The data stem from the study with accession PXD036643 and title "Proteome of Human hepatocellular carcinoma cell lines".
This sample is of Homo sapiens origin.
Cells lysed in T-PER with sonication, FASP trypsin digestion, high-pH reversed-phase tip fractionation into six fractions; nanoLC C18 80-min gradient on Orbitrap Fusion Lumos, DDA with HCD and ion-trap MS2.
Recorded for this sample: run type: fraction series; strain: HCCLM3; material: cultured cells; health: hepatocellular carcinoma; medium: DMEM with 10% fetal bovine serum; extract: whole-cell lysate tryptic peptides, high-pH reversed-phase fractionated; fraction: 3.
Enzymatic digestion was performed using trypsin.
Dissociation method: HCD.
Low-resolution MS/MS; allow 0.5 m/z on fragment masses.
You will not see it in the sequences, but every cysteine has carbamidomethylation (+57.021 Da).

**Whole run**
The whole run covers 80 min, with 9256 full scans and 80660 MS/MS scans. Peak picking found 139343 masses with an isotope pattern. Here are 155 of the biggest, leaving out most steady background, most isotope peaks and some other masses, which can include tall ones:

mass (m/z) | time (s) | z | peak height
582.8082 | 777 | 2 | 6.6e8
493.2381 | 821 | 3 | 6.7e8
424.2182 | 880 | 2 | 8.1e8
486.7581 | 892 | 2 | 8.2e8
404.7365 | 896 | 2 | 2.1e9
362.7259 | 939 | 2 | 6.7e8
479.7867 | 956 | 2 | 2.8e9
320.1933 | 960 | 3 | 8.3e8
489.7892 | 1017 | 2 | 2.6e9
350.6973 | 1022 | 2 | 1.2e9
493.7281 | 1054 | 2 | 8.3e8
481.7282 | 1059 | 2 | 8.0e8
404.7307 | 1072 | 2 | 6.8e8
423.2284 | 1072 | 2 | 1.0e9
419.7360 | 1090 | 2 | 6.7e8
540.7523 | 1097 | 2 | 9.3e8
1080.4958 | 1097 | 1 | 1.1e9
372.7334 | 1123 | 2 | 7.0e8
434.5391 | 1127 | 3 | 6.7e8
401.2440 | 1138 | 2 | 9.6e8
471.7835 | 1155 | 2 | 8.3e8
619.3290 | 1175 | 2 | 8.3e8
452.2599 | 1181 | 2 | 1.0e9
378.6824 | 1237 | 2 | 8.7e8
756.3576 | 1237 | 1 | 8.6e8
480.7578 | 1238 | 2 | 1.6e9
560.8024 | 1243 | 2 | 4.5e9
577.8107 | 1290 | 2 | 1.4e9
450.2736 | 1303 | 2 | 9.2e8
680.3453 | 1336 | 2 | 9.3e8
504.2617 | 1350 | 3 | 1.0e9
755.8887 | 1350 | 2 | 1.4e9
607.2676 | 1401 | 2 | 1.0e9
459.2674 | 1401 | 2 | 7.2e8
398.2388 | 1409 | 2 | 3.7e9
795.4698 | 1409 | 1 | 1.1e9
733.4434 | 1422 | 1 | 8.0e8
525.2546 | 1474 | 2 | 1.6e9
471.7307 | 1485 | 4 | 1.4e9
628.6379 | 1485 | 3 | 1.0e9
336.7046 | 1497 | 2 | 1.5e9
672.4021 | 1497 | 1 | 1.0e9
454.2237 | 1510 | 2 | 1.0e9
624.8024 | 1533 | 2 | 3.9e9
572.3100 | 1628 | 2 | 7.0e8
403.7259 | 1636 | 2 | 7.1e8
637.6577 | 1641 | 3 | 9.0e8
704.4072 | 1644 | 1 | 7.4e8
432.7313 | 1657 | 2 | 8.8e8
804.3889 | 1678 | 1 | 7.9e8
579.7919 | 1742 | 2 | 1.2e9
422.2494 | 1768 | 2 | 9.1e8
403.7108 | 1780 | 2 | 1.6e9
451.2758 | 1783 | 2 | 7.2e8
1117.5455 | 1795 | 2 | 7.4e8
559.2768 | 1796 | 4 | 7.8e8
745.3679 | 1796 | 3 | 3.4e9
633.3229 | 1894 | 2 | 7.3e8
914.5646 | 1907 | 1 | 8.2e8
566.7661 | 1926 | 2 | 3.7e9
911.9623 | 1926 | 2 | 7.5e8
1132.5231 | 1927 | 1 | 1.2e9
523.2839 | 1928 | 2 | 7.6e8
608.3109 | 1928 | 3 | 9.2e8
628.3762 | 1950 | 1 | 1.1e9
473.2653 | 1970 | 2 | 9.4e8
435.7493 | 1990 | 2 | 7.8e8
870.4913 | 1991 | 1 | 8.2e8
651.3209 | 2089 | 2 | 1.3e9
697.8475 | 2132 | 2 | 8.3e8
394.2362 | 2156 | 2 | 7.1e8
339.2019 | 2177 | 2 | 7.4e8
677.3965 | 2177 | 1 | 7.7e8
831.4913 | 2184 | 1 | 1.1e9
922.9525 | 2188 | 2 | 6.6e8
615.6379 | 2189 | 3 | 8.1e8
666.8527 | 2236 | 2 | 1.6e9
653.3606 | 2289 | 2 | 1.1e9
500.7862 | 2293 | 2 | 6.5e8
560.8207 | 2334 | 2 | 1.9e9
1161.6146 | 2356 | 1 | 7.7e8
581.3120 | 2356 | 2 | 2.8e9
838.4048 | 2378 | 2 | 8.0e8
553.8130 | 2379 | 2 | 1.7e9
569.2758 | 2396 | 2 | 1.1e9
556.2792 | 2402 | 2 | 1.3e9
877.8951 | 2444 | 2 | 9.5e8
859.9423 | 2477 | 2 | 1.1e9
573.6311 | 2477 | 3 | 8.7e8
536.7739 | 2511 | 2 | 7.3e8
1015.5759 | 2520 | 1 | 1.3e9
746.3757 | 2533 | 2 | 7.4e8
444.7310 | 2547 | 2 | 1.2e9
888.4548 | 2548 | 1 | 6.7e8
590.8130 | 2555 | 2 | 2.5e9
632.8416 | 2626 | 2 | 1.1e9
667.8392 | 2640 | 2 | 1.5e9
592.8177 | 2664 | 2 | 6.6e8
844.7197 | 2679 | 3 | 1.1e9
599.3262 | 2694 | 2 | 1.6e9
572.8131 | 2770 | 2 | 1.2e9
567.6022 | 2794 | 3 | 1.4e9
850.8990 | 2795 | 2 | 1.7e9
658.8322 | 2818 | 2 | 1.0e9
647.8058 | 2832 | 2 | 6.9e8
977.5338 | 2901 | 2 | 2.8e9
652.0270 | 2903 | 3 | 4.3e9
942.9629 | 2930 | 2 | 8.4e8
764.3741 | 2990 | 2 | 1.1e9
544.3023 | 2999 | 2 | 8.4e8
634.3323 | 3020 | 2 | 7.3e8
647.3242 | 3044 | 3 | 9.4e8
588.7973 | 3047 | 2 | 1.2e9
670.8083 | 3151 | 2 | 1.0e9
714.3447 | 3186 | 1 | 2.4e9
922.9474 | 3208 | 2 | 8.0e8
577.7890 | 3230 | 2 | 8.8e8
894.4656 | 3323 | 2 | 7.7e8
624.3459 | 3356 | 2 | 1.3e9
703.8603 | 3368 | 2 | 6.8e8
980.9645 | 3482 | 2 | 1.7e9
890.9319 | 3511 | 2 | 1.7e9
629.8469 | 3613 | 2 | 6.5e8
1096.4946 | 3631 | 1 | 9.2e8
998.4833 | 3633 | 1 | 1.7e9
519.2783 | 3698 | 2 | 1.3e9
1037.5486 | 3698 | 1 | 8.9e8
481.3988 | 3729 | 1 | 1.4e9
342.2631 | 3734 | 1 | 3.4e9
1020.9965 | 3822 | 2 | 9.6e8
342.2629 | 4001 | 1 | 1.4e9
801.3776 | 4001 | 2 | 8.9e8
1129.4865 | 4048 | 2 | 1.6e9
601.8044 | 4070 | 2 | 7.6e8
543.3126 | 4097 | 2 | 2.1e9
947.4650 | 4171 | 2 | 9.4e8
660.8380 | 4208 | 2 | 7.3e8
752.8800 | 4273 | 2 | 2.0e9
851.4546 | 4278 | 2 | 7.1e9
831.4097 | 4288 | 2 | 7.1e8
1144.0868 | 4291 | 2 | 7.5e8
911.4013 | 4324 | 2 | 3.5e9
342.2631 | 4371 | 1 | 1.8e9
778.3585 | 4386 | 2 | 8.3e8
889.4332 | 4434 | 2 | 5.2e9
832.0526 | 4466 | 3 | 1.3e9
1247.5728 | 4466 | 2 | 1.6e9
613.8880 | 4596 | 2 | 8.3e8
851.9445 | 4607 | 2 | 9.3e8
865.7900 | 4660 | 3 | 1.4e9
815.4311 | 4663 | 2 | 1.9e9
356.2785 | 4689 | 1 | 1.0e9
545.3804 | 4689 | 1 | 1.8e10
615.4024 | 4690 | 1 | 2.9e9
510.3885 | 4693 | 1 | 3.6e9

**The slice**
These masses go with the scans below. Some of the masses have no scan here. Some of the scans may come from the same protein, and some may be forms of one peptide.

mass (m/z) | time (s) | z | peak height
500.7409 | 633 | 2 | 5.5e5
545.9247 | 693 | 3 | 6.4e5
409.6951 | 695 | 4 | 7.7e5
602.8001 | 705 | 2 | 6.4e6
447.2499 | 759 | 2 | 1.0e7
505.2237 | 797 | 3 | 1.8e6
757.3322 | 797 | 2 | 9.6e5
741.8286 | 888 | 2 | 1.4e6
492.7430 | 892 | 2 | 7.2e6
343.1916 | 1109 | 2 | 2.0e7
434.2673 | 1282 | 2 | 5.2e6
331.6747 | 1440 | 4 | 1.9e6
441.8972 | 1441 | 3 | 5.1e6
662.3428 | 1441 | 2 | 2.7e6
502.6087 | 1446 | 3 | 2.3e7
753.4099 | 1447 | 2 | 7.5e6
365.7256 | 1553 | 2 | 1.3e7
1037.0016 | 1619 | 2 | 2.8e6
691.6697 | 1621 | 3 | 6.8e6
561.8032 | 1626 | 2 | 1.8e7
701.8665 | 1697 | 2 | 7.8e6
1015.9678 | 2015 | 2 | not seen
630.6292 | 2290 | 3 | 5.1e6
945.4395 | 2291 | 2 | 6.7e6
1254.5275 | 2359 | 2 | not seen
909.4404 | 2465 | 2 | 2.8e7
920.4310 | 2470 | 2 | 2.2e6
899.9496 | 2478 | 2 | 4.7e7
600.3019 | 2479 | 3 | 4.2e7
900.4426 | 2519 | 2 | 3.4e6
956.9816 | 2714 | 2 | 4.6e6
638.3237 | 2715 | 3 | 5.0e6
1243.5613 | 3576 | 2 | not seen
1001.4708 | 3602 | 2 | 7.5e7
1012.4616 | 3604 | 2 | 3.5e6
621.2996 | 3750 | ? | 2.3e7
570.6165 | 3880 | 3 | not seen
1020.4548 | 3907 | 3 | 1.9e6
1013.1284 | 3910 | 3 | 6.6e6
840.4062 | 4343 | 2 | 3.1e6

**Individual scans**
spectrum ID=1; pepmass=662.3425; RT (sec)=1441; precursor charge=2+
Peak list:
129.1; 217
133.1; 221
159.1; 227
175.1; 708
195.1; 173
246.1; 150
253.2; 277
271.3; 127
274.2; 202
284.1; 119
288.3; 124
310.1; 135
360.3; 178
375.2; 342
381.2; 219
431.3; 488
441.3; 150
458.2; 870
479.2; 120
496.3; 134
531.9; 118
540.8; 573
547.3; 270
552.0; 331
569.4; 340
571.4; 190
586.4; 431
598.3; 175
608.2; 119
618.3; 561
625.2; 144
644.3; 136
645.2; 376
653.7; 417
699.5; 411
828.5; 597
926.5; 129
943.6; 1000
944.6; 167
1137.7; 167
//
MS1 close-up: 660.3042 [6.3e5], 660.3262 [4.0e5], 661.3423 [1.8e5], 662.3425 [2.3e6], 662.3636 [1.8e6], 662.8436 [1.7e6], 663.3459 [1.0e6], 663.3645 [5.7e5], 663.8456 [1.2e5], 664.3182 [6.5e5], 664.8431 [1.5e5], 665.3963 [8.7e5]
Best match: WGHDELKPVSR
Certainty: almost certain
Source protein: Endoplasmic reticulum mannosyl-oligosaccharide 1,2-alpha-mannosidase (MAN1B1, Q9UKM7)
Interpreted peaks:
y1	175.1
y4	458.2
y5	586.4
y6	699.5
y7	828.5
y8	943.6
y9++	540.8
y10	1137.7
y10++	569.4
b3	381.2
b4	496.3
b5	625.2
y4-NH3	441.3
y8-NH3	926.5
b4-NH3	479.2
b9++ or y9-H2O++	531.9
precursor-H2O++	653.7
y8 M+1	944.6

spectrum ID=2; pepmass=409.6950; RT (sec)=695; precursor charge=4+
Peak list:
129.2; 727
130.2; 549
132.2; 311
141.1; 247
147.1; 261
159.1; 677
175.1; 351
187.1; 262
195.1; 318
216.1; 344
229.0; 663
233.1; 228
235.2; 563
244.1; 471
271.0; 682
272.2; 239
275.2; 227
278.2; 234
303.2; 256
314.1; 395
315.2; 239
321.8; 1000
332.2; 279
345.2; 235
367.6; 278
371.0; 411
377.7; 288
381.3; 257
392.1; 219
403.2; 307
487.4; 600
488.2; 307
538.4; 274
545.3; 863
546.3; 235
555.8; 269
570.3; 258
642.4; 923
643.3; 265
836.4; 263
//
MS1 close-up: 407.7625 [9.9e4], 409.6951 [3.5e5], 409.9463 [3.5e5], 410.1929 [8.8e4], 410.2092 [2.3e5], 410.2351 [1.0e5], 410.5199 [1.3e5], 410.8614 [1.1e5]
Best match: GGGWAPHHGHPGGQAGR
Certainty: almost certain
Source protein: Transcription factor Gibbin (AHDC1, Q5TGY3)
Interpreted peaks:
y1	175.1
y3	303.2
y4++	216.1
y6	545.3
y7	642.4
y7++	321.8
y9	836.4
y10++	487.4
y11++	555.8
y11+++	371.0
b7++ or b10+++	332.2
imm(W)	159.1
y7 M+1	643.3

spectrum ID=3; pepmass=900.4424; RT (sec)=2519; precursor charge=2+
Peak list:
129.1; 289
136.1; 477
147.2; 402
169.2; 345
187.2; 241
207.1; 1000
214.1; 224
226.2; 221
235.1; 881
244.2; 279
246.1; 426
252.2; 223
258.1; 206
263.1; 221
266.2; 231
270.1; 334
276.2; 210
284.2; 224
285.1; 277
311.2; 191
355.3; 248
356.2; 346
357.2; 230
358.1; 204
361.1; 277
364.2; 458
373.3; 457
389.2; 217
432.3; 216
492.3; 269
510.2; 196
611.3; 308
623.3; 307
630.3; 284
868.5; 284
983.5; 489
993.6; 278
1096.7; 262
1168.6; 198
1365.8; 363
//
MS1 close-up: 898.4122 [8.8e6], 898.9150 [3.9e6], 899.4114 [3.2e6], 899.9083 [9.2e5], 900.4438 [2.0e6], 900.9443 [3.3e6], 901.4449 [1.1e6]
Best match: SFEAPATIN(+0.98)SASLHPEK
Certainty: almost certain
Source protein: Serine-threonine kinase receptor-associated protein (STRAP, Q9Y3F4)
Interpreted peaks:
y1	147.2
y2	276.2
y3	373.3
y4	510.2
y5	623.3
y8	868.5
y9	983.5
y10	1096.7
y13	1365.8
b2	235.1
b3	364.2
y1-H2O	129.1
y2-H2O	258.1
y3-H2O	355.3
y3-NH3	356.2
a2	207.1
y4-H2O or y9++	492.3

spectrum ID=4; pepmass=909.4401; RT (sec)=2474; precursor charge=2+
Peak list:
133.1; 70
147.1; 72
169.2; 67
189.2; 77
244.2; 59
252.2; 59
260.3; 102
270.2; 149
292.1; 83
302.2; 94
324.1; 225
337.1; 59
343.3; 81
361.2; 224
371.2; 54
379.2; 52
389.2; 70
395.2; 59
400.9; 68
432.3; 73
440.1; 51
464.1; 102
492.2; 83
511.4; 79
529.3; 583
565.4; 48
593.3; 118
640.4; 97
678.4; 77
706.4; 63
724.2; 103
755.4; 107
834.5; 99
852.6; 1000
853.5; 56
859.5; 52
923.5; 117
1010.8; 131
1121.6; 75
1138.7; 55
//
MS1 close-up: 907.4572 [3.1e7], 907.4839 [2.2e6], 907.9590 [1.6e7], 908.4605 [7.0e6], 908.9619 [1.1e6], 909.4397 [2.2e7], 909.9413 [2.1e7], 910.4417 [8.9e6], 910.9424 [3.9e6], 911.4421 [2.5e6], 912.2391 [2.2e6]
Best match: TSMCSIQSAPPEPATLK
Certainty: almost certain
Source protein: Calpastatin (CAST, P20810)
Interpreted peaks:
y1	147.1
y2	260.3
y3	361.2
y4	432.3
y5	529.3
y7	755.4
y8	852.6
y9	923.5
y10	1010.8
y11	1138.7
b2	189.2
y3-H2O	343.3
y5-H2O	511.4
y6-H2O	640.4
y8-H2O	834.5
y11-NH3	1121.6
b3-H2O	302.2
a3	292.1
y8 M+1	853.5

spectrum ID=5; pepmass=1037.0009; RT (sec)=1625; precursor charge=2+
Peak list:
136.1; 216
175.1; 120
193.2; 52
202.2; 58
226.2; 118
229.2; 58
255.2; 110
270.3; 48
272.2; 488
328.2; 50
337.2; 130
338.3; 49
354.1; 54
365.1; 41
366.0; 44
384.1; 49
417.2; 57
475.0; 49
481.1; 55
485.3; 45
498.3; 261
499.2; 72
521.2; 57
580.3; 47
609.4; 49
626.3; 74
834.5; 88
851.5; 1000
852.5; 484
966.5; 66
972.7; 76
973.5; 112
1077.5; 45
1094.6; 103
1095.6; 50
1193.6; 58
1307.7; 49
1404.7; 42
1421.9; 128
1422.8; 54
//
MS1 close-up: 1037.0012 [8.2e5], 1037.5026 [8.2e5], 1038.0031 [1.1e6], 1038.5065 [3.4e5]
Best match: SGGYSSINNVQDPQKPEPR
Certainty: almost certain
Source protein: Endoplasmic reticulum mannosyl-oligosaccharide 1,2-alpha-mannosidase (MAN1B1, Q9UKM7)
Interpreted peaks:
y1	175.1
y2	272.2
y4	498.3
y5	626.3
y7	851.5
y8	966.5
y9	1094.6
y10	1193.6
y11	1307.7
y12	1421.9
b3	202.2
b4	365.1
y2-NH3	255.2
y3-NH3	384.1
y5-NH3	609.4
y7-NH3	834.5
y9-NH3	1077.5
y12-NH3	1404.7
b6-H2O	521.2
a4	337.2
imm(Y)	136.1
y4 M+1	499.2
y7 M+1	852.5
y9 M+1	1095.6
y12 M+1	1422.8

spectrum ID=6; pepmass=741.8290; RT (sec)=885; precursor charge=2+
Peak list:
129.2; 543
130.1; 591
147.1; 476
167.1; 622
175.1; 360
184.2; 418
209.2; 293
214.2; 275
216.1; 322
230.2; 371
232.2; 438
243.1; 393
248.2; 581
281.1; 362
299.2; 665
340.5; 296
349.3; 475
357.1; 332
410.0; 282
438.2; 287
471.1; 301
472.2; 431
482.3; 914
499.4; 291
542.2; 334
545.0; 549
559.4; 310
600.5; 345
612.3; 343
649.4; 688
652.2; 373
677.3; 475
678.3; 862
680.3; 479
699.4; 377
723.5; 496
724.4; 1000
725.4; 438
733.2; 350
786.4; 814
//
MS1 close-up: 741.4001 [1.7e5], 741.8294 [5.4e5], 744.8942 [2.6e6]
Best match: QMNDAHHGGWTTK
Certainty: almost certain
Source protein: Phosphatidylinositol 4,5-bisphosphate 3-kinase catalytic subunit alpha isoform (PIK3CA, P42336)
Interpreted peaks:
y1	147.1
y2	248.2
y3	349.3
y6	649.4
y7	786.4
y11++	612.3
b2-NH3	243.1
b3-NH3	357.1
b4-NH3	472.2
b5-H2O	542.2
a2	232.2
precursor-H2O++	733.2

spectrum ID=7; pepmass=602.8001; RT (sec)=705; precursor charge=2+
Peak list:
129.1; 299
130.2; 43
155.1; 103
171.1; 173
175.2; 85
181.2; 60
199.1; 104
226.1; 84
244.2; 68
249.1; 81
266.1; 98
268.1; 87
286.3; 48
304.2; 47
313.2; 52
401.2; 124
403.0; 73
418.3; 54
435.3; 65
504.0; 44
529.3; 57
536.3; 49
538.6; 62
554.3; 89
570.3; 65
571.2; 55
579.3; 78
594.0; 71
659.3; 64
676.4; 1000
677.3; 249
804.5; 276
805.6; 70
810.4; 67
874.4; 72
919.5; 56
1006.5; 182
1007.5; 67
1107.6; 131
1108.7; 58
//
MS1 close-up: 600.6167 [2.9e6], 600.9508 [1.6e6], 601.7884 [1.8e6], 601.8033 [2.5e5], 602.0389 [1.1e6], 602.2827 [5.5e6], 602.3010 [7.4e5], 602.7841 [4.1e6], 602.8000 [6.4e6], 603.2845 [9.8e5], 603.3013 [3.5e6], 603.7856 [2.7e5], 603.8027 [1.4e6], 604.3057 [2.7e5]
Best match: PTSDKPGSPYR
Certainty: almost certain
Source protein: Long-chain-fatty-acid--CoA ligase 4 (ACSL4, O60488)
Interpreted peaks:
y1	175.2
y3	435.3
y5	579.3
y6	676.4
y7	804.5
y7++	403.0
y8	919.5
y9	1006.5
y9++	504.0
y10	1107.6
y10++	554.3
b2	199.1
b3	286.3
b4	401.2
b5	529.3
y3-NH3	418.3
y6-NH3	659.3
b2-H2O	181.2
b3-H2O	268.1
a2	171.1
precursor-H2O++	594.0
y6 M+1	677.3
y7 M+1	805.6
y9 M+1	1007.5
y10 M+1	1108.7

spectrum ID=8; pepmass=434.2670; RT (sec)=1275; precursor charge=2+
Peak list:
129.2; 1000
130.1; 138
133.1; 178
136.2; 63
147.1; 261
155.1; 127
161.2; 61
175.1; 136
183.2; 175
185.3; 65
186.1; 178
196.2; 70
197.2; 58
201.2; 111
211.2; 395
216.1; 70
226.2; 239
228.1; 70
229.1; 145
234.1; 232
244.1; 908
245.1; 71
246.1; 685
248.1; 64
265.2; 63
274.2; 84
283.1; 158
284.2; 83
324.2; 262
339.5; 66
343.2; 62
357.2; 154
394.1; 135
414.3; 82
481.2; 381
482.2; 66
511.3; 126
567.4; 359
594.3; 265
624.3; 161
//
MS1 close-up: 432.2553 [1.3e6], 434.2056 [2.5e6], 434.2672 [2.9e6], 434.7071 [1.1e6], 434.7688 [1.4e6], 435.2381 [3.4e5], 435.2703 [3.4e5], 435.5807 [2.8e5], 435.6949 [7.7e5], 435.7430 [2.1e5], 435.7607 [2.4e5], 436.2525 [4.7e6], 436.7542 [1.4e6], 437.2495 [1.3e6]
Best match: DGKPLLPK
Certainty: almost certain
Source protein: Calpastatin (CAST, P20810)
Interpreted peaks:
y1	147.1
y2	244.1
y3	357.2
y5	567.4
b5	511.3
b6	624.3
y1-H2O	129.2
y2-H2O	226.2
b2-H2O	155.1
b3-H2O	283.1

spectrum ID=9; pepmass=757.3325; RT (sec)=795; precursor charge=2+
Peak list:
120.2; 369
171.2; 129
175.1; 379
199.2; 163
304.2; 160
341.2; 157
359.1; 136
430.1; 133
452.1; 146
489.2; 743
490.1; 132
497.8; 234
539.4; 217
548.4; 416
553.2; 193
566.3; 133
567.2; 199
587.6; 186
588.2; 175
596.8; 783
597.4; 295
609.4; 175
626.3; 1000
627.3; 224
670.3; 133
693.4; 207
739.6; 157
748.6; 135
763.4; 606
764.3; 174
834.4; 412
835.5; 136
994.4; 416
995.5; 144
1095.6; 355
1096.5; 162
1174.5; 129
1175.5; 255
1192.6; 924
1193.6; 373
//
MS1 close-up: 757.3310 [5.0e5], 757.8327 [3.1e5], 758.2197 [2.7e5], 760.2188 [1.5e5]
Best match: SSFPTCAHHGQER
Certainty: almost certain
Source protein: E3 ubiquitin-protein ligase HECW2 (HECW2, Q9P2P5)
Interpreted peaks:
y4	489.2
y5	626.3
y6	763.4
y7	834.4
y8	994.4
y8++	497.8
y9	1095.6
y9++	548.4
y10	1192.6
y10++	596.8
y9-H2O++	539.4
y10-H2O	1174.5
y10-NH3	1175.5
y1 or b2	175.1
y2 or b3-H2O	304.2
y11++ or b12++	670.3
precursor-H2O++	748.6
imm(F)	120.2
y4 M+1	490.1
y5 M+1	627.3
y6 M+1	764.3
y7 M+1	835.5
y8 M+1	995.5
y9 M+1	1096.5
y10 M+1	1193.6

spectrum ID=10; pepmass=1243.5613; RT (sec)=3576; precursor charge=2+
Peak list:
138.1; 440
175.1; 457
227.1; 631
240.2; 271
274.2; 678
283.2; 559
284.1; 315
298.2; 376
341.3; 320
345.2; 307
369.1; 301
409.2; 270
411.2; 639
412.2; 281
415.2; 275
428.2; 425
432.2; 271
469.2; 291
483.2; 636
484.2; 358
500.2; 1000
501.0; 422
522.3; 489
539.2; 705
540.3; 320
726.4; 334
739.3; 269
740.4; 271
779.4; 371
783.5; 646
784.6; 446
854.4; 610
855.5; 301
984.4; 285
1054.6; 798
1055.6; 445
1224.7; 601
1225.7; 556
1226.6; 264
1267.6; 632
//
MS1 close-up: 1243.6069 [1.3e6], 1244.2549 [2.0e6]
Best match: SSGLFTSPEIEAPYTSEEEQER
Certainty: about even
Source protein: Vacuolar fusion protein MON1 homolog A (MON1A, Q86VX9), if the peptide is right
Interpreted peaks:
y3	432.2
y10	1267.6
b4	345.2
y3-NH3	415.2
y1 or b2	175.1

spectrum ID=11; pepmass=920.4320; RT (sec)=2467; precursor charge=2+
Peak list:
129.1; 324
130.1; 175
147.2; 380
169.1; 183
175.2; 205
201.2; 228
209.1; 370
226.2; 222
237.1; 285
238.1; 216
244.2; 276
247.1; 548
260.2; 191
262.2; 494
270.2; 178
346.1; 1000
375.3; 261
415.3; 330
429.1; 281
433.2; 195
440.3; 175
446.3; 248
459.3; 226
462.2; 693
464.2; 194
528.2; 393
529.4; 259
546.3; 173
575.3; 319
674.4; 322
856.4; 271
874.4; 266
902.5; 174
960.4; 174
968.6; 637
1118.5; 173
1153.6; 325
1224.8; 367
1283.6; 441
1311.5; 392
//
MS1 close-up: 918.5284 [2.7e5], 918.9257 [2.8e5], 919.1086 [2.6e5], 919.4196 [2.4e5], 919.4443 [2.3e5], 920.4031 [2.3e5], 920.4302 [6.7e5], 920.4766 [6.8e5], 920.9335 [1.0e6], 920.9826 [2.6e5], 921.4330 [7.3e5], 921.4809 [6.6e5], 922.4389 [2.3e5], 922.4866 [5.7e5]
Best match: TSMCSIQSAPPEPATLK plus a sodium ion in place of a proton (+21.982 Da), site not determined
Certainty: about even
Also possible: LSTGSFPEDLLESDSSR - less likely
Source protein: Calpastatin (CAST, P20810), if the peptide is right
Interpreted peaks for the first candidate:
y1	147.2
y2	260.2
y8	874.4
b12	1311.5
y1-H2O	129.1
y4-NH3	415.3
y8-H2O	856.4
y9-H2O++	464.2
b4-H2O	462.2

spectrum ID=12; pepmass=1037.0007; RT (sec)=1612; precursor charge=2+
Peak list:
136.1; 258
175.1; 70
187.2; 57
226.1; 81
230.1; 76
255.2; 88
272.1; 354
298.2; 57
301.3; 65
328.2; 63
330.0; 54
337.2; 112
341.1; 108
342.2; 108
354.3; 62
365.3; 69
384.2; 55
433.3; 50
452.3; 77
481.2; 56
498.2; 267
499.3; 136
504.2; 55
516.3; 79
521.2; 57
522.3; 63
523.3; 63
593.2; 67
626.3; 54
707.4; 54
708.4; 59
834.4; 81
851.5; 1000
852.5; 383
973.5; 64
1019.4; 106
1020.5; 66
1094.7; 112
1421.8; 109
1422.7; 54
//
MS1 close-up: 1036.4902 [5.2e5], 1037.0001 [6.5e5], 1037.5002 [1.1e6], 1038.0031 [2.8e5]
Same precursor as scan 5 and at about the same time. Shared peaks include that scan's b4, y1, y2, y4, y5, y7, y9 and y12.
Best match: SGGYSSINNVQDPQKPEPR
Certainty: almost certain
Source protein: Endoplasmic reticulum mannosyl-oligosaccharide 1,2-alpha-mannosidase (MAN1B1, Q9UKM7)
Interpreted peaks:
y1	175.1
y2	272.1
y4	498.2
y5	626.3
y7	851.5
y9	1094.7
y12	1421.8
b4	365.3
b5	452.3
y2-NH3	255.2
y3-NH3	384.2
y4-NH3	481.2
y7-NH3	834.4
b6-H2O	521.2
a4	337.2
imm(Y)	136.1
y7 M+1	852.5
y12 M+1	1422.7

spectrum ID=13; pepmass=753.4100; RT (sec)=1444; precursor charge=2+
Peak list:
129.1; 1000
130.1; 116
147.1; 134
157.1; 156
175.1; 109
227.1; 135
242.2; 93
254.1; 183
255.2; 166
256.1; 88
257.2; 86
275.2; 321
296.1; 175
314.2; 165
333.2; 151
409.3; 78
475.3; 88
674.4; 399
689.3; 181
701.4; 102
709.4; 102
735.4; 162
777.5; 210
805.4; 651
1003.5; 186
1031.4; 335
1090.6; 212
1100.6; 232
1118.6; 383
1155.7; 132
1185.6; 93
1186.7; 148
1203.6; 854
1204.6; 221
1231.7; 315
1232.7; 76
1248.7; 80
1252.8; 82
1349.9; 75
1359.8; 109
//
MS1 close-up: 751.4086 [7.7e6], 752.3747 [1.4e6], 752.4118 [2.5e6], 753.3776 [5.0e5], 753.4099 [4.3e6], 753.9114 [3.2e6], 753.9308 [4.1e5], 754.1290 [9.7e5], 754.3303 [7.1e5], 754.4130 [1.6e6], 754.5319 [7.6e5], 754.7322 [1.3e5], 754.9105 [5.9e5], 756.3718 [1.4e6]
Best match: RPPPPEMPESLKK
Certainty: almost certain
Source protein: Solute carrier family 25 member 3 (SLC25A3, Q00325)
Interpreted peaks:
y1	147.1
y2	275.2
y4	475.3
y6	701.4
y10	1155.7
y11	1252.8
y12	1349.9
b2	254.1
b6	674.4
b7	805.4
b9	1031.4
b10	1118.6
b11	1231.7
b12	1359.8
b3-H2O	333.2
b10-H2O	1100.6
a7	777.5
a9	1003.5
a10	1090.6
a11	1203.6
a1 or y1-H2O	129.1
b11 M+1	1232.7

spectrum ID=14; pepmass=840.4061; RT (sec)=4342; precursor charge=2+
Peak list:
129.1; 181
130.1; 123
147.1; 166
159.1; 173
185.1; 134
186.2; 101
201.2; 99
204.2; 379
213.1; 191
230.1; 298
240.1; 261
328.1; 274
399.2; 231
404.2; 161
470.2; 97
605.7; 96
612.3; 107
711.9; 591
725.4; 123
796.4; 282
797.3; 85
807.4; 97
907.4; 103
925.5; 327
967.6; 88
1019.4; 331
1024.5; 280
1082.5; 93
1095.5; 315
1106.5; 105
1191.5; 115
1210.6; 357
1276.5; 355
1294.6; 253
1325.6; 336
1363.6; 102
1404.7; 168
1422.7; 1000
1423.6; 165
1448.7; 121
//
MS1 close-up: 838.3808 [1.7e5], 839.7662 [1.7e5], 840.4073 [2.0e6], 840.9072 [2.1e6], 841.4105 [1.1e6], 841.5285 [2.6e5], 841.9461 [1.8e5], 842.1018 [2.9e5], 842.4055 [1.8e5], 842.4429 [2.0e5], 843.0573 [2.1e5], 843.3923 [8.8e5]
Best match: no peptide assigned

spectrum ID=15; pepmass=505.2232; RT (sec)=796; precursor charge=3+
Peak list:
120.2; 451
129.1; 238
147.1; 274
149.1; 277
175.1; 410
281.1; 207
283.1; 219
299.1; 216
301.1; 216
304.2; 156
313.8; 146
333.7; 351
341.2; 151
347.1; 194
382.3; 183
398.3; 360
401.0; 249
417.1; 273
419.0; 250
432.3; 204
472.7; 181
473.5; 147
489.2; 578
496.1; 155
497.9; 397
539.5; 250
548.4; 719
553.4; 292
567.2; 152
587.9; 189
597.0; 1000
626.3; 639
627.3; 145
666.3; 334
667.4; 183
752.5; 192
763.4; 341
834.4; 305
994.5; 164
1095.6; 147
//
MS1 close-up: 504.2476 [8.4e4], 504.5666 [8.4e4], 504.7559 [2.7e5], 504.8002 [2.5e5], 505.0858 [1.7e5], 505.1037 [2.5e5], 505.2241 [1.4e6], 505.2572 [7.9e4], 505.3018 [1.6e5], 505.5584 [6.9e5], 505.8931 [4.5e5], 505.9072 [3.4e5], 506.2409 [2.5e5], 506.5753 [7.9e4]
The same neutral mass as scan 9, in a different charge state and at about the same time. Recurring here: scan 9's y5, y6, y7, y8, y8++, y9, y9++ and y10++.
Best match: SSFPTCAHHGQER
Certainty: almost certain
Source protein: E3 ubiquitin-protein ligase HECW2 (HECW2, Q9P2P5)
Interpreted peaks:
y2	304.2
y3	432.3
y4	489.2
y5	626.3
y5++	313.8
y6	763.4
y6++	382.3
y7	834.4
y8	994.5
y8++	497.9
y9	1095.6
y9++	548.4
y10++	597.0
y10+++	398.3
y9-H2O++	539.5
y10-H2O++	587.9
a2	147.1
y1 or b2	175.1
imm(F)	120.2
y5 M+1	627.3

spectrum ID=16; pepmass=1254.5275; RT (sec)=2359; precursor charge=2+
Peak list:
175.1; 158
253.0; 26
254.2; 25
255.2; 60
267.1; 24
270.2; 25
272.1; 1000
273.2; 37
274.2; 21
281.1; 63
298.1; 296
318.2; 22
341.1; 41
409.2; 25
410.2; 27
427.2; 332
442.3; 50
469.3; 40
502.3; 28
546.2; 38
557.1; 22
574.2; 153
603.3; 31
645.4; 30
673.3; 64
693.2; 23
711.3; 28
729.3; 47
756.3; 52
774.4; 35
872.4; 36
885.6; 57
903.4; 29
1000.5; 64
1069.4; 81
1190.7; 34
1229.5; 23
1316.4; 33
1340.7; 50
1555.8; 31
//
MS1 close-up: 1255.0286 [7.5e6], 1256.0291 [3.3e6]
Best match: CHEFVTFSCPGADKGPDTDDPR
Certainty: almost certain
Source protein: Protein kinase C alpha type (PRKCA, P17252)
Interpreted peaks:
y1	175.1
y2	272.1
y4	502.3
y5	603.3
y8	872.4
y9	1000.5
y13	1340.7
b2	298.1
b3	427.2
b4	574.2
b5	673.3
b6	774.4
y2-NH3	255.2
b2-NH3	281.1
b3-H2O	409.2
b4-NH3	557.1
b6-H2O	756.3
b7-H2O	903.4
a2	270.2
a4	546.2
a5	645.4

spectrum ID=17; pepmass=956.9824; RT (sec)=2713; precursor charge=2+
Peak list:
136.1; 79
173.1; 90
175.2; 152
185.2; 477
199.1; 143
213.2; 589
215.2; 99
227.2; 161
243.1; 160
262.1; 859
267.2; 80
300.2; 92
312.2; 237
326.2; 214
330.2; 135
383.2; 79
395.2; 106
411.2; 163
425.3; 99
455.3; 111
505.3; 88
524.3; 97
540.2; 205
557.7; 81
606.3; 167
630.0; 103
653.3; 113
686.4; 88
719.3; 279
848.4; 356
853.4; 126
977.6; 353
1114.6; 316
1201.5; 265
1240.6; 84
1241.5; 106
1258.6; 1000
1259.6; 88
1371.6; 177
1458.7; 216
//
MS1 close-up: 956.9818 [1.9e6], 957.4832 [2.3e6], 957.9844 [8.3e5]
Best match: VLLESIGSHEELTQDSR
Certainty: almost certain
Source protein: Receptor-type tyrosine-protein phosphatase eta (PTPRJ, Q12913)
Interpreted peaks:
y1	175.2
y2	262.1
y4	505.3
y5	606.3
y6	719.3
y7	848.4
y8	977.6
y9	1114.6
y9++	557.7
y10	1201.5
y11	1258.6
y11++	630.0
y12	1371.6
y12++	686.4
y13	1458.7
b2	213.2
b3	326.2
b4	455.3
y11-H2O	1240.6
y11-NH3	1241.5
b5-H2O	524.3
a2	185.2
y11 M+1	1259.6

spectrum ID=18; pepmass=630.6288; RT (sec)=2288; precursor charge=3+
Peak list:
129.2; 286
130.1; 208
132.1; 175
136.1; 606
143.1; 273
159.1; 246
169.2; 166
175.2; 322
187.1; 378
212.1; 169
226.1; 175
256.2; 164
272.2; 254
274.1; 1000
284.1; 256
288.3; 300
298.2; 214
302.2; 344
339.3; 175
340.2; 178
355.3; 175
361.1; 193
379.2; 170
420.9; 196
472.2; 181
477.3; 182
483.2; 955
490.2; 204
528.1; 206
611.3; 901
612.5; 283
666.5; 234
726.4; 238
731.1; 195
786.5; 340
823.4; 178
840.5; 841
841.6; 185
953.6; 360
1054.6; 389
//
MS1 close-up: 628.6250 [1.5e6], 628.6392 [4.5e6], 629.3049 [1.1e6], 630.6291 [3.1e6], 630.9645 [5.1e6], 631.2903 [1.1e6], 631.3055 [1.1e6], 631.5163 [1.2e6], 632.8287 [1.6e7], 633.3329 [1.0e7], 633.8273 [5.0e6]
Best match: DWQEGGYTINDKPNPR
Certainty: almost certain
Source protein: Long-chain-fatty-acid--CoA ligase 4 (ACSL4, O60488)
Interpreted peaks:
y1	175.2
y2	272.2
y4	483.2
y5	611.3
y6	726.4
y7	840.5
y7++	420.9
y8	953.6
y8++	477.3
y9	1054.6
y9++	528.1
y12++	666.5
y13++	731.1
b2	302.2
y7-NH3	823.4
b2-H2O	284.1
a2	274.1
imm(Y)	136.1
imm(W)	159.1
y5 M+1	612.5
y7 M+1	841.6

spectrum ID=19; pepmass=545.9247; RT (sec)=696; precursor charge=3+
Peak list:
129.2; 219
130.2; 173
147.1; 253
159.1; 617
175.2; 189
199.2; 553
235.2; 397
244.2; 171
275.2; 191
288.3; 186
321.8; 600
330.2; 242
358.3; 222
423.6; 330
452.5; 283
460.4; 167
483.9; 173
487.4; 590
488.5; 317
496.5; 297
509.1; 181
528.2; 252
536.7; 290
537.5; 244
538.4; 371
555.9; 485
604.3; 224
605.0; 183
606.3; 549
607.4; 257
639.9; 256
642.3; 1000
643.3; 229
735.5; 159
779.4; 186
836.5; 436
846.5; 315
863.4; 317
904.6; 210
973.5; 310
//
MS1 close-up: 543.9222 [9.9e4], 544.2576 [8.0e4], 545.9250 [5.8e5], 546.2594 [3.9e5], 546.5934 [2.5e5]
The same neutral mass as scan 2, at another charge and at about the same time. The peaks in common include scan 2's y1, y7, y7++, y9, y10++ and y11++.
Best match: GGGWAPHHGHPGGQAGR
Certainty: almost certain
Source protein: Transcription factor Gibbin (AHDC1, Q5TGY3)
Interpreted peaks:
y1	175.2
y7	642.3
y7++	321.8
y8	779.4
y9	836.5
y10	973.5
y10++	487.4
y11++	555.9
y12++	604.3
y13++	639.9
b4	358.3
y6-NH3	528.2
a4	330.2
imm(W)	159.1
y7 M+1	643.3

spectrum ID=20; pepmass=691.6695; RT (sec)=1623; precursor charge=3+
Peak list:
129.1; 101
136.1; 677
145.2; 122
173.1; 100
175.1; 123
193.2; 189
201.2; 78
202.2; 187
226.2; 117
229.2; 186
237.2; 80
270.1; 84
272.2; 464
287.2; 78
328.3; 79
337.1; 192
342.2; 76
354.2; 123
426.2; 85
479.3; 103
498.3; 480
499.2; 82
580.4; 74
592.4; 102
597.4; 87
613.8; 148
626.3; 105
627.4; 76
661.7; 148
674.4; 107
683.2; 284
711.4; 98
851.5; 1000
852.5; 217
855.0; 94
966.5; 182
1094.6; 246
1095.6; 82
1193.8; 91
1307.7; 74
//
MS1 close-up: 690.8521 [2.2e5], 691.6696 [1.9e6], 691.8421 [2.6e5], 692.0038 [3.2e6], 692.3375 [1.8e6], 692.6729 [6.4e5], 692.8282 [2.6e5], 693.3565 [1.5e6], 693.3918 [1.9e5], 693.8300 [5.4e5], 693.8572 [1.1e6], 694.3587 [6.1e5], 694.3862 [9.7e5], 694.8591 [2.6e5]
Same neutral mass as scan 12, at another charge and at about the same time. Recurring here: scan 12's y1, y2, y4, y5, y7 and y9.
Best match: SGGYSSINNVQDPQKPEPR
Certainty: almost certain
Source protein: Endoplasmic reticulum mannosyl-oligosaccharide 1,2-alpha-mannosidase (MAN1B1, Q9UKM7)
Interpreted peaks:
y1	175.1
y2	272.2
y3++	201.2
y4	498.3
y5	626.3
y7	851.5
y7++	426.2
y8	966.5
y9	1094.6
y10	1193.8
y10++	597.4
y11	1307.7
y12++	711.4
y15++	855.0
b2	145.2
b3	202.2
b6++	270.1
a4	337.1
imm(Y)	136.1
y4 M+1	499.2
y7 M+1	852.5
y9 M+1	1095.6

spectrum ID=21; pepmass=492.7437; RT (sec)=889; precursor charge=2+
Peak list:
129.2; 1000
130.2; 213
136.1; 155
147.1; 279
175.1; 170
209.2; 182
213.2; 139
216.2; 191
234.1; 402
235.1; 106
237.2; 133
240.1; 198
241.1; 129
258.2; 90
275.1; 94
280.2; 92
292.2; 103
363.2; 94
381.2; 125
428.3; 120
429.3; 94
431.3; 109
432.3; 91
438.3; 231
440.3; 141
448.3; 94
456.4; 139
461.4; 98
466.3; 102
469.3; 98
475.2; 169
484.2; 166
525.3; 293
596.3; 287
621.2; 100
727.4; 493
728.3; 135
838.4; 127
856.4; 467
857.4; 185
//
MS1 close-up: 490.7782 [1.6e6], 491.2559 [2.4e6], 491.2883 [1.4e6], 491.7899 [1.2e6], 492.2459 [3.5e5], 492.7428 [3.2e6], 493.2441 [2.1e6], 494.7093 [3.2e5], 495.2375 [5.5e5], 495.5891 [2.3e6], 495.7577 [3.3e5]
Best match: KEMASGFSK
Certainty: almost certain
Source protein: Membrane-bound acylglycerophosphatidylinositol O-acyltransferase MBOAT7 (MBOAT7, Q96N66)
Interpreted peaks:
y1	147.1
y2	234.1
y3	381.2
y4	438.3
y5	525.3
y6	596.3
y7	727.4
y8	856.4
b2	258.2
b8	838.4
y1-H2O	129.2
y3-H2O	363.2
b2-H2O	240.1
y7 M+1	728.3
y8 M+1	857.4

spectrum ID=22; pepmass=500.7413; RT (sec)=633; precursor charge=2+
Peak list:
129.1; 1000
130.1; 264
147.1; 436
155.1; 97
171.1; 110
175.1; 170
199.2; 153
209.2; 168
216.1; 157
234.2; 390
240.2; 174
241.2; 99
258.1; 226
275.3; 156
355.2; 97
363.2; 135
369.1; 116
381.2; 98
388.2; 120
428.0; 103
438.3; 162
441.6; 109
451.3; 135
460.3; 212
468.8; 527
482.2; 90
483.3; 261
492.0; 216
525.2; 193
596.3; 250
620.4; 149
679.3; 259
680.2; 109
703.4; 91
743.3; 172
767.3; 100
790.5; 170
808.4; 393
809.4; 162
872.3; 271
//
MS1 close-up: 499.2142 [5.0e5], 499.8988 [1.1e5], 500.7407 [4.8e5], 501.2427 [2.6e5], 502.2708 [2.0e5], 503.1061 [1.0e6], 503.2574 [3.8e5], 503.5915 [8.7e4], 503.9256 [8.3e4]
Against scan 21, the neutral mass is about 16.00 Da heavier. Shared peaks include scan 21's b2, y1, y2, y3, y4, y5 and y6. Moved by the same mass: that scan's y7 to 743.3, y8 to 872.3.
Best match: KEM(+15.99)ASGFSK
Certainty: almost certain
Source protein: Membrane-bound acylglycerophosphatidylinositol O-acyltransferase MBOAT7 (MBOAT7, Q96N66)
Interpreted peaks:
y1	147.1
y2	234.2
y3	381.2
y4	438.3
y5	525.2
y6	596.3
y7	743.3
y8	872.3
b2	258.1
b6	620.4
b7	767.3
y1-H2O	129.1
y2-H2O	216.1
b2-H2O	240.2
b3-NH3	388.2
y3-H2O or y7-H2O++	363.2

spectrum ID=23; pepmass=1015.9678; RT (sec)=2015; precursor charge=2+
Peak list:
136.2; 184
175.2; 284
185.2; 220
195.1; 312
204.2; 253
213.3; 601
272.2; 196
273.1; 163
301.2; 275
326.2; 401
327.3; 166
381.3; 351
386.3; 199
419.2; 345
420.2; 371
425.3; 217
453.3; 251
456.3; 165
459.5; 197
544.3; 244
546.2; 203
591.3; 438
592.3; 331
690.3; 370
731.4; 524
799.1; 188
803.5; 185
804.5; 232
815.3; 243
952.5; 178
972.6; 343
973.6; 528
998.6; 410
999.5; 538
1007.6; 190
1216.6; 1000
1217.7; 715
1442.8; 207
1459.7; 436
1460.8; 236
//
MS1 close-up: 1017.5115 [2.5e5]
Best match: TGIYHGGEPLCDNVNTQR
Certainty: highly likely
Source protein: Phosphatidylinositol 4,5-bisphosphate 3-kinase catalytic subunit alpha isoform (PIK3CA, P42336)
Interpreted peaks:
y1	175.2
y6	731.4
y10	1216.6
y13	1459.7
y14++	799.1
b3	272.2
b8	815.3
y3-H2O	386.3
a5	544.3
imm(Y)	136.2
y10 M+1	1217.7
y13 M+1	1460.8

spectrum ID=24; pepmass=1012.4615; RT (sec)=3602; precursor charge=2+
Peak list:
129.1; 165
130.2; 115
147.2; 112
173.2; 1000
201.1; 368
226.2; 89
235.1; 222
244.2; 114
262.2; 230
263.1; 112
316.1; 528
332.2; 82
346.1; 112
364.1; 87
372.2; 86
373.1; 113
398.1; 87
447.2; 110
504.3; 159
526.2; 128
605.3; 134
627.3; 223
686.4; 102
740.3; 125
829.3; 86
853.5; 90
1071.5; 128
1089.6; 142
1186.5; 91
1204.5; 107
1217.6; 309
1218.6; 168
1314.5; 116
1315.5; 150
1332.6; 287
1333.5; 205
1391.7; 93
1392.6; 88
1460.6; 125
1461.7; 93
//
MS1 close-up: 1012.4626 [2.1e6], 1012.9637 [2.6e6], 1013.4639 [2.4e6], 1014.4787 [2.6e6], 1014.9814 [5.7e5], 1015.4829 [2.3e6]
Best match: none found

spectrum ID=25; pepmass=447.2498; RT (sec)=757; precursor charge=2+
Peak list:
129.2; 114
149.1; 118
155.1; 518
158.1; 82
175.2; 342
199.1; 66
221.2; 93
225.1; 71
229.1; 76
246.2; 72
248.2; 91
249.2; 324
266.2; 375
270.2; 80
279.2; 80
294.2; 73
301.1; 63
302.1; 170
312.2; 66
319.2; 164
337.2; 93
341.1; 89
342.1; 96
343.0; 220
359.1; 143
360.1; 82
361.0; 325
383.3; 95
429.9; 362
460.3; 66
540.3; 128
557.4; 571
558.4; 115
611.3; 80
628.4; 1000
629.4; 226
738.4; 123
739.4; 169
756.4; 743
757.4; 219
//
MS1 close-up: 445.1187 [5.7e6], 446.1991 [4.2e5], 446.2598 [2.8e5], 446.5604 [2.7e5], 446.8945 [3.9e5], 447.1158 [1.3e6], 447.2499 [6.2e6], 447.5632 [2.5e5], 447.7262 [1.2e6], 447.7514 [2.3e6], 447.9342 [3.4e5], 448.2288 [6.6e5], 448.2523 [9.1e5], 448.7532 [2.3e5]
Best match: HQAPTIAR
Certainty: almost certain
Source protein: Dolichol kinase (DOLK, Q9UPQ8)
Interpreted peaks:
y1	175.2
y2	246.2
y4	460.3
y5	557.4
y5++	279.2
y6	628.4
y7	756.4
b2	266.2
b3	337.2
y1-NH3	158.1
y2-NH3	229.1
y5-NH3	540.3
y5-H2O++	270.2
y6-NH3	611.3
y7-H2O	738.4
b2-H2O	248.2
b2-NH3	249.2
b3-H2O	319.2
y5 M+1	558.4
y6 M+1	629.4
y7 M+1	757.4

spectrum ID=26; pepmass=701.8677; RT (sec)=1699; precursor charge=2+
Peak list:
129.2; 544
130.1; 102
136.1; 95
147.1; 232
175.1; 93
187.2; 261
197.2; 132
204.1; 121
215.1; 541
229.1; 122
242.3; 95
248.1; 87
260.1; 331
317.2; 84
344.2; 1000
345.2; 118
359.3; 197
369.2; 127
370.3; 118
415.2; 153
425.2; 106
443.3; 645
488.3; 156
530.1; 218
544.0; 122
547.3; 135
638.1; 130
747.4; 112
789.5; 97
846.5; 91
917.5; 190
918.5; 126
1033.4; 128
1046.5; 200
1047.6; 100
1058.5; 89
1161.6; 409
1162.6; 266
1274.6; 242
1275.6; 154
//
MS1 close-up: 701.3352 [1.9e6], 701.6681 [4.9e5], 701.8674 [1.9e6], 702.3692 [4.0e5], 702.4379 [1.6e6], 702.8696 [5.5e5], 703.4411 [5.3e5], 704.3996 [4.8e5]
Best match: KLDEAVAEAHLGK plus a sodium ion in place of a proton (+21.982 Da), site not determined
Certainty: highly likely
Source protein: Adenosylhomocysteinase (AHCY, P23526)
Interpreted peaks:
y1	147.1
y2	204.1
y3	317.2
y7	747.4
y8	846.5
y9	917.5
y10	1046.5
y11	1161.6
y12	1274.6
b2	242.3
b10++	544.0
y1-H2O	129.2
y2-NH3	187.2
a10	1058.5
y9 M+1	918.5
y10 M+1	1047.6
y11 M+1	1162.6
y12 M+1	1275.6

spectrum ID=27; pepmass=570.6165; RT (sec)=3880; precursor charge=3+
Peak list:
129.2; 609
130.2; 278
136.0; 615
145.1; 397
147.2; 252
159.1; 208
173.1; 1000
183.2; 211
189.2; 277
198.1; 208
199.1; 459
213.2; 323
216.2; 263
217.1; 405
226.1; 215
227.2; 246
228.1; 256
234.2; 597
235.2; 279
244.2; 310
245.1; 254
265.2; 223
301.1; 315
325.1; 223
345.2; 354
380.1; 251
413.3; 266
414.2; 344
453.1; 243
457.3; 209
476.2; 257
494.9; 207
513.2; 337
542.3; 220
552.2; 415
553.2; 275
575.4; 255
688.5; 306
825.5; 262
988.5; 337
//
Best match: DGASEYVYHLVIESK
Certainty: almost certain
Source protein: Receptor-type tyrosine-protein phosphatase eta (PTPRJ, Q12913)
Interpreted peaks:
y1	147.2
y2	234.2
y4	476.2
y5	575.4
y6	688.5
y7	825.5
y7++	413.3
y8	988.5
y8++	494.9
y13+++	513.2
b2	173.1
b3	244.2
y1-H2O	129.2
y2-NH3	217.1
b3-H2O	226.1
a2	145.1
a3 or y2-H2O	216.2
y3-H2O or y6++	345.2
imm(Y)	136.0

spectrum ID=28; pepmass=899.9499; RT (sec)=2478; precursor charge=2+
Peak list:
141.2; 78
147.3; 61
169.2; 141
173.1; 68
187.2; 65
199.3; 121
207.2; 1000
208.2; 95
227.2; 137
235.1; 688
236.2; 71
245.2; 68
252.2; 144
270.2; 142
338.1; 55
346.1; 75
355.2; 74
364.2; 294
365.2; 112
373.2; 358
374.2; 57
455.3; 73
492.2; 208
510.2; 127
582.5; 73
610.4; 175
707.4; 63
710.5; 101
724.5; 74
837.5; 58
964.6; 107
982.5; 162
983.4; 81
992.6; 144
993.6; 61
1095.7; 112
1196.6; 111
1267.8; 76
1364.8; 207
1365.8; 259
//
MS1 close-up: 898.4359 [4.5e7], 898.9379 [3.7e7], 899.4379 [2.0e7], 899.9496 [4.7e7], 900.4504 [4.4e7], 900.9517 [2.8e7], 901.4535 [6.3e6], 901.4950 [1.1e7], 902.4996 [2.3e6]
Relative to scan 3, the neutral mass is about 0.99 Da lighter. Recurring here: scan 3's b2, b3, y1, y3 and y4.
Best match: SFEAPATINSASLHPEK
Certainty: almost certain
Source protein: Serine-threonine kinase receptor-associated protein (STRAP, Q9Y3F4)
Interpreted peaks:
y1	147.3
y3	373.2
y4	510.2
y6	710.5
y9	982.5
y10	1095.7
y11	1196.6
y12	1267.8
y13	1364.8
b2	235.1
b3	364.2
y3-H2O	355.2
y9-H2O	964.6
b3-H2O	346.1
a2	207.2
y4-H2O or y9++	492.2
y3 M+1	374.2
y9 M+1	983.4

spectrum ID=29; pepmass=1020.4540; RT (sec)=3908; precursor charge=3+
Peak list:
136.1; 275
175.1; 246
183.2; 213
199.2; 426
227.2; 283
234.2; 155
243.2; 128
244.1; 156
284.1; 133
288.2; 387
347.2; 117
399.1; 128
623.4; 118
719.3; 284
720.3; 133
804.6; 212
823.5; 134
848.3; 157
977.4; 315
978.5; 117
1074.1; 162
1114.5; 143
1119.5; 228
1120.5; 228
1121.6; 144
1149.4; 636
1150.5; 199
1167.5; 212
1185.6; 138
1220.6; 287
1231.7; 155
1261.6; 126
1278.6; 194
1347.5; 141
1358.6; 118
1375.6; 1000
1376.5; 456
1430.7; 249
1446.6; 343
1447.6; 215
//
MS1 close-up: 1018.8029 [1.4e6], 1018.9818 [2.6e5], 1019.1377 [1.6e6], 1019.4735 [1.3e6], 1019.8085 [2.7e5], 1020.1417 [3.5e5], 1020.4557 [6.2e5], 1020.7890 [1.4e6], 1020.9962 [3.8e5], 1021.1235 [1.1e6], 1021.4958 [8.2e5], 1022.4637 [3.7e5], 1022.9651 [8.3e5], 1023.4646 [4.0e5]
Best match: LLNQEEGEYYNVPIPEGDEEGNMELR with a sodium ion in place of a proton (+21.982 Da) (unlocalised)
Certainty: about even
Source protein: Protein kinase C alpha type (PRKCA, P17252), if the peptide is right
Interpreted peaks:
y1	175.1
y2	288.2
y6	719.3
y7	848.3
y8	977.4
y10	1149.4
y11	1278.6
y21++	1231.7
b2	227.2
b10	1261.6
y3-H2O	399.1
a2	199.2
a11	1347.5
a12	1446.6
b11-NH3 or y12-NH3	1358.6
y12 or b11	1375.6
imm(Y)	136.1
y6 M+1	720.3
y8 M+1	978.5
y10 M+1	1150.5

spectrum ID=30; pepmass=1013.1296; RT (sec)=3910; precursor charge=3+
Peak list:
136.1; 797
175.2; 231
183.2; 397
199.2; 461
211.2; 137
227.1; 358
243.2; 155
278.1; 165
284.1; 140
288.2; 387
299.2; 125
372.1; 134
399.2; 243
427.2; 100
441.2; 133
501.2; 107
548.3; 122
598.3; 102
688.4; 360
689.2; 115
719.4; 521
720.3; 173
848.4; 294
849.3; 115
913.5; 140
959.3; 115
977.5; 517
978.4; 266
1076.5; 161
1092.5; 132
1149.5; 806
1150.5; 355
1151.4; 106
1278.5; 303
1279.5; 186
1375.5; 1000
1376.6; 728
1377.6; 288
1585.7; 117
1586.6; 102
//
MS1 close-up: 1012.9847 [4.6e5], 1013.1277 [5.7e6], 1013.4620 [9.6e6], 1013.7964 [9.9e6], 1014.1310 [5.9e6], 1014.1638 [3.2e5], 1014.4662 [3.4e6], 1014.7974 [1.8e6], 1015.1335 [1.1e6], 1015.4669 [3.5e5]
Best match: LLNQEEGEYYNVPIPEGDEEGNMELR
Certainty: almost certain
Source protein: Protein kinase C alpha type (PRKCA, P17252)
Interpreted peaks:
y1	175.2
y2	288.2
y4	548.3
y6	719.4
y7	848.4
y8	977.5
y9	1092.5
y10	1149.5
y11	1278.5
y12	1375.5
y12++	688.4
y14	1585.7
b2	227.1
b5	598.3
b8	913.5
b9	1076.5
y3-H2O	399.2
a2	199.2
imm(Y)	136.1
y6 M+1	720.3
y7 M+1	849.3
y8 M+1	978.4
y10 M+1	1150.5
y11 M+1	1279.5
y12 M+1	1376.6
y14 M+1	1586.6

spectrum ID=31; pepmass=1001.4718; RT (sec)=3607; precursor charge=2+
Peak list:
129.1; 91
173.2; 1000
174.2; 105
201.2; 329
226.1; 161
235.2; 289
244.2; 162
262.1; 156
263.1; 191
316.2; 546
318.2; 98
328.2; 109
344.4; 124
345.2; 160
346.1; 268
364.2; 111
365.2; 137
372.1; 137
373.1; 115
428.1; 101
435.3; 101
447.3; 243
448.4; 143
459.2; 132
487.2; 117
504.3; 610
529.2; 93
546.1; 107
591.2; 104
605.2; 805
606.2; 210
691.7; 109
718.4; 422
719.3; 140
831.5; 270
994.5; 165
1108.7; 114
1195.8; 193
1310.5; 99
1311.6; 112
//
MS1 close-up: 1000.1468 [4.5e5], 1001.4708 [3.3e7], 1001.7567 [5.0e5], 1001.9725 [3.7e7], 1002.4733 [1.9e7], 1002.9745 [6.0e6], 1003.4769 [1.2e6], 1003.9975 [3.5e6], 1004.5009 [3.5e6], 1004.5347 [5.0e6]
Best match: TVDFTQDSNYLLTGGQDK
Certainty: almost certain
Source protein: Serine-threonine kinase receptor-associated protein (STRAP, Q9Y3F4)
Interpreted peaks:
y2	262.1
y4	447.3
y5	504.3
y6	605.2
y7	718.4
y8	831.5
y9	994.5
y10	1108.7
y11	1195.8
y12	1310.5
b2	201.2
b3	316.2
y1-H2O	129.1
y2-H2O	244.2
y5-NH3	487.2
a2	173.2
a4	435.3
b5-H2O or y10-H2O++	546.1
y6 M+1	606.2
y7 M+1	719.3

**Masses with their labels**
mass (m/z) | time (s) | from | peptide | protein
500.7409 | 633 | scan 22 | KEM(+15.99)ASGFSK | MBOAT7
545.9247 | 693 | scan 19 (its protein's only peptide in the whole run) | GGGWAPHHGHPGGQAGR | AHDC1 (rests on one peptide)
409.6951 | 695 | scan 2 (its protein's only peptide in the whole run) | GGGWAPHHGHPGGQAGR | AHDC1 (rests on one peptide)
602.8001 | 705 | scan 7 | PTSDKPGSPYR | ACSL4
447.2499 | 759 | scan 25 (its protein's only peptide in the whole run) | HQAPTIAR | DOLK (rests on one peptide)
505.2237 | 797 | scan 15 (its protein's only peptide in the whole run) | SSFPTCAHHGQER | HECW2 (rests on one peptide)
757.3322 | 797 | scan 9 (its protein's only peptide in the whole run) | SSFPTCAHHGQER | HECW2 (rests on one peptide)
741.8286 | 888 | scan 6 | QMNDAHHGGWTTK | PIK3CA
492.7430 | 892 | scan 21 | KEMASGFSK | MBOAT7
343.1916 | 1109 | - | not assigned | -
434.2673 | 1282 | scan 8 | DGKPLLPK | CAST
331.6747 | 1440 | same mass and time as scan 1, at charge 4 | WGHDELKPVSR | MAN1B1
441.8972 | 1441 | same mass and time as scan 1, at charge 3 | WGHDELKPVSR | MAN1B1
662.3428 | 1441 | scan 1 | WGHDELKPVSR | MAN1B1
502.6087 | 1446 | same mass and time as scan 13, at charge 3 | RPPPPEMPESLKK | SLC25A3
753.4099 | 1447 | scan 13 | RPPPPEMPESLKK | SLC25A3
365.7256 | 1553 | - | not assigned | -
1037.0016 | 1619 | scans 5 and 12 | SGGYSSINNVQDPQKPEPR | MAN1B1
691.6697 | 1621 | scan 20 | SGGYSSINNVQDPQKPEPR | MAN1B1
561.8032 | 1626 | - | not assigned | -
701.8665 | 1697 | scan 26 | KLDEAVAEAHLGK with a sodium ion in place of a proton (+21.982 Da); the site is not settled | AHCY
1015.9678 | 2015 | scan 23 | TGIYHGGEPLCDNVNTQR | PIK3CA
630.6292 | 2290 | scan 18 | DWQEGGYTINDKPNPR | ACSL4
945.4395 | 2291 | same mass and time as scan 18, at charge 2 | DWQEGGYTINDKPNPR | ACSL4
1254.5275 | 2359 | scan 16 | CHEFVTFSCPGADKGPDTDDPR | PRKCA
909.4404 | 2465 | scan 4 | TSMCSIQSAPPEPATLK | CAST
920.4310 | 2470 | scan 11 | TSMCSIQSAPPEPATLK and a sodium ion in place of a proton (+21.982 Da), position not fixed by the fragments (only a guess) | CAST, if the peptide is right
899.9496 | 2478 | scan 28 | SFEAPATINSASLHPEK | STRAP
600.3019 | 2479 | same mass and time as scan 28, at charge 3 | SFEAPATINSASLHPEK | STRAP
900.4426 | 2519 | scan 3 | SFEAPATIN(+0.98)SASLHPEK | STRAP
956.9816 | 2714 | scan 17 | VLLESIGSHEELTQDSR | PTPRJ
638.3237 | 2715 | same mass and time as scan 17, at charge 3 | VLLESIGSHEELTQDSR | PTPRJ
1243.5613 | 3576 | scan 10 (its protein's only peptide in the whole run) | SSGLFTSPEIEAPYTSEEEQER (uncertain) | MON1A, if the peptide is right (rests on one peptide)
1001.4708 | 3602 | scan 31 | TVDFTQDSNYLLTGGQDK | STRAP
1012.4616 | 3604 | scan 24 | not assigned | -
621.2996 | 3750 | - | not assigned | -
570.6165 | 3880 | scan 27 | DGASEYVYHLVIESK | PTPRJ
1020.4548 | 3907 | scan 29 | LLNQEEGEYYNVPIPEGDEEGNMELR with a sodium ion in place of a proton (+21.982 Da); the site is not settled (only a guess) | PRKCA, if the peptide is right
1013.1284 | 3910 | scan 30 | LLNQEEGEYYNVPIPEGDEEGNMELR | PRKCA
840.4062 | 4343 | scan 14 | not assigned | -

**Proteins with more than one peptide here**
- Scans 1, 5, 12 and 20: 2 peptides of Endoplasmic reticulum mannosyl-oligosaccharide 1,2-alpha-mannosidase (MAN1B1, Q9UKM7). These scans cover residues 269-279 and 635-653 of its 699 residues.
- Scans 3, 28 and 31: 2 peptides of Serine-threonine kinase receptor-associated protein (STRAP, Q9Y3F4). These scans cover residues 105-122 and 219-235 of its 350 residues.
- Scans 4 and 8: 2 peptides of Calpastatin (CAST, P20810). These scans cover residues 410-426 and 490-497 of its 708 residues. Scan 11 may belong here too.
- Scans 6 and 23: 2 peptides of Phosphatidylinositol 4,5-bisphosphate 3-kinase catalytic subunit alpha isoform (PIK3CA, P42336). These scans cover residues 358-375 and 1042-1054 of its 1068 residues.
- Scans 7 and 18: 2 peptides of Long-chain-fatty-acid--CoA ligase 4 (ACSL4, O60488). These scans cover residues 50-60 and 501-516 of its 711 residues.
- Scans 16 and 30: 2 peptides of Protein kinase C alpha type (PRKCA, P17252). These scans cover residues 78-99 and 277-302 of its 672 residues. Scan 29 may belong here too.
- Scans 17 and 27: 2 peptides of Receptor-type tyrosine-protein phosphatase eta (PTPRJ, Q12913). These scans cover residues 238-254 and 564-578 of its 1337 residues.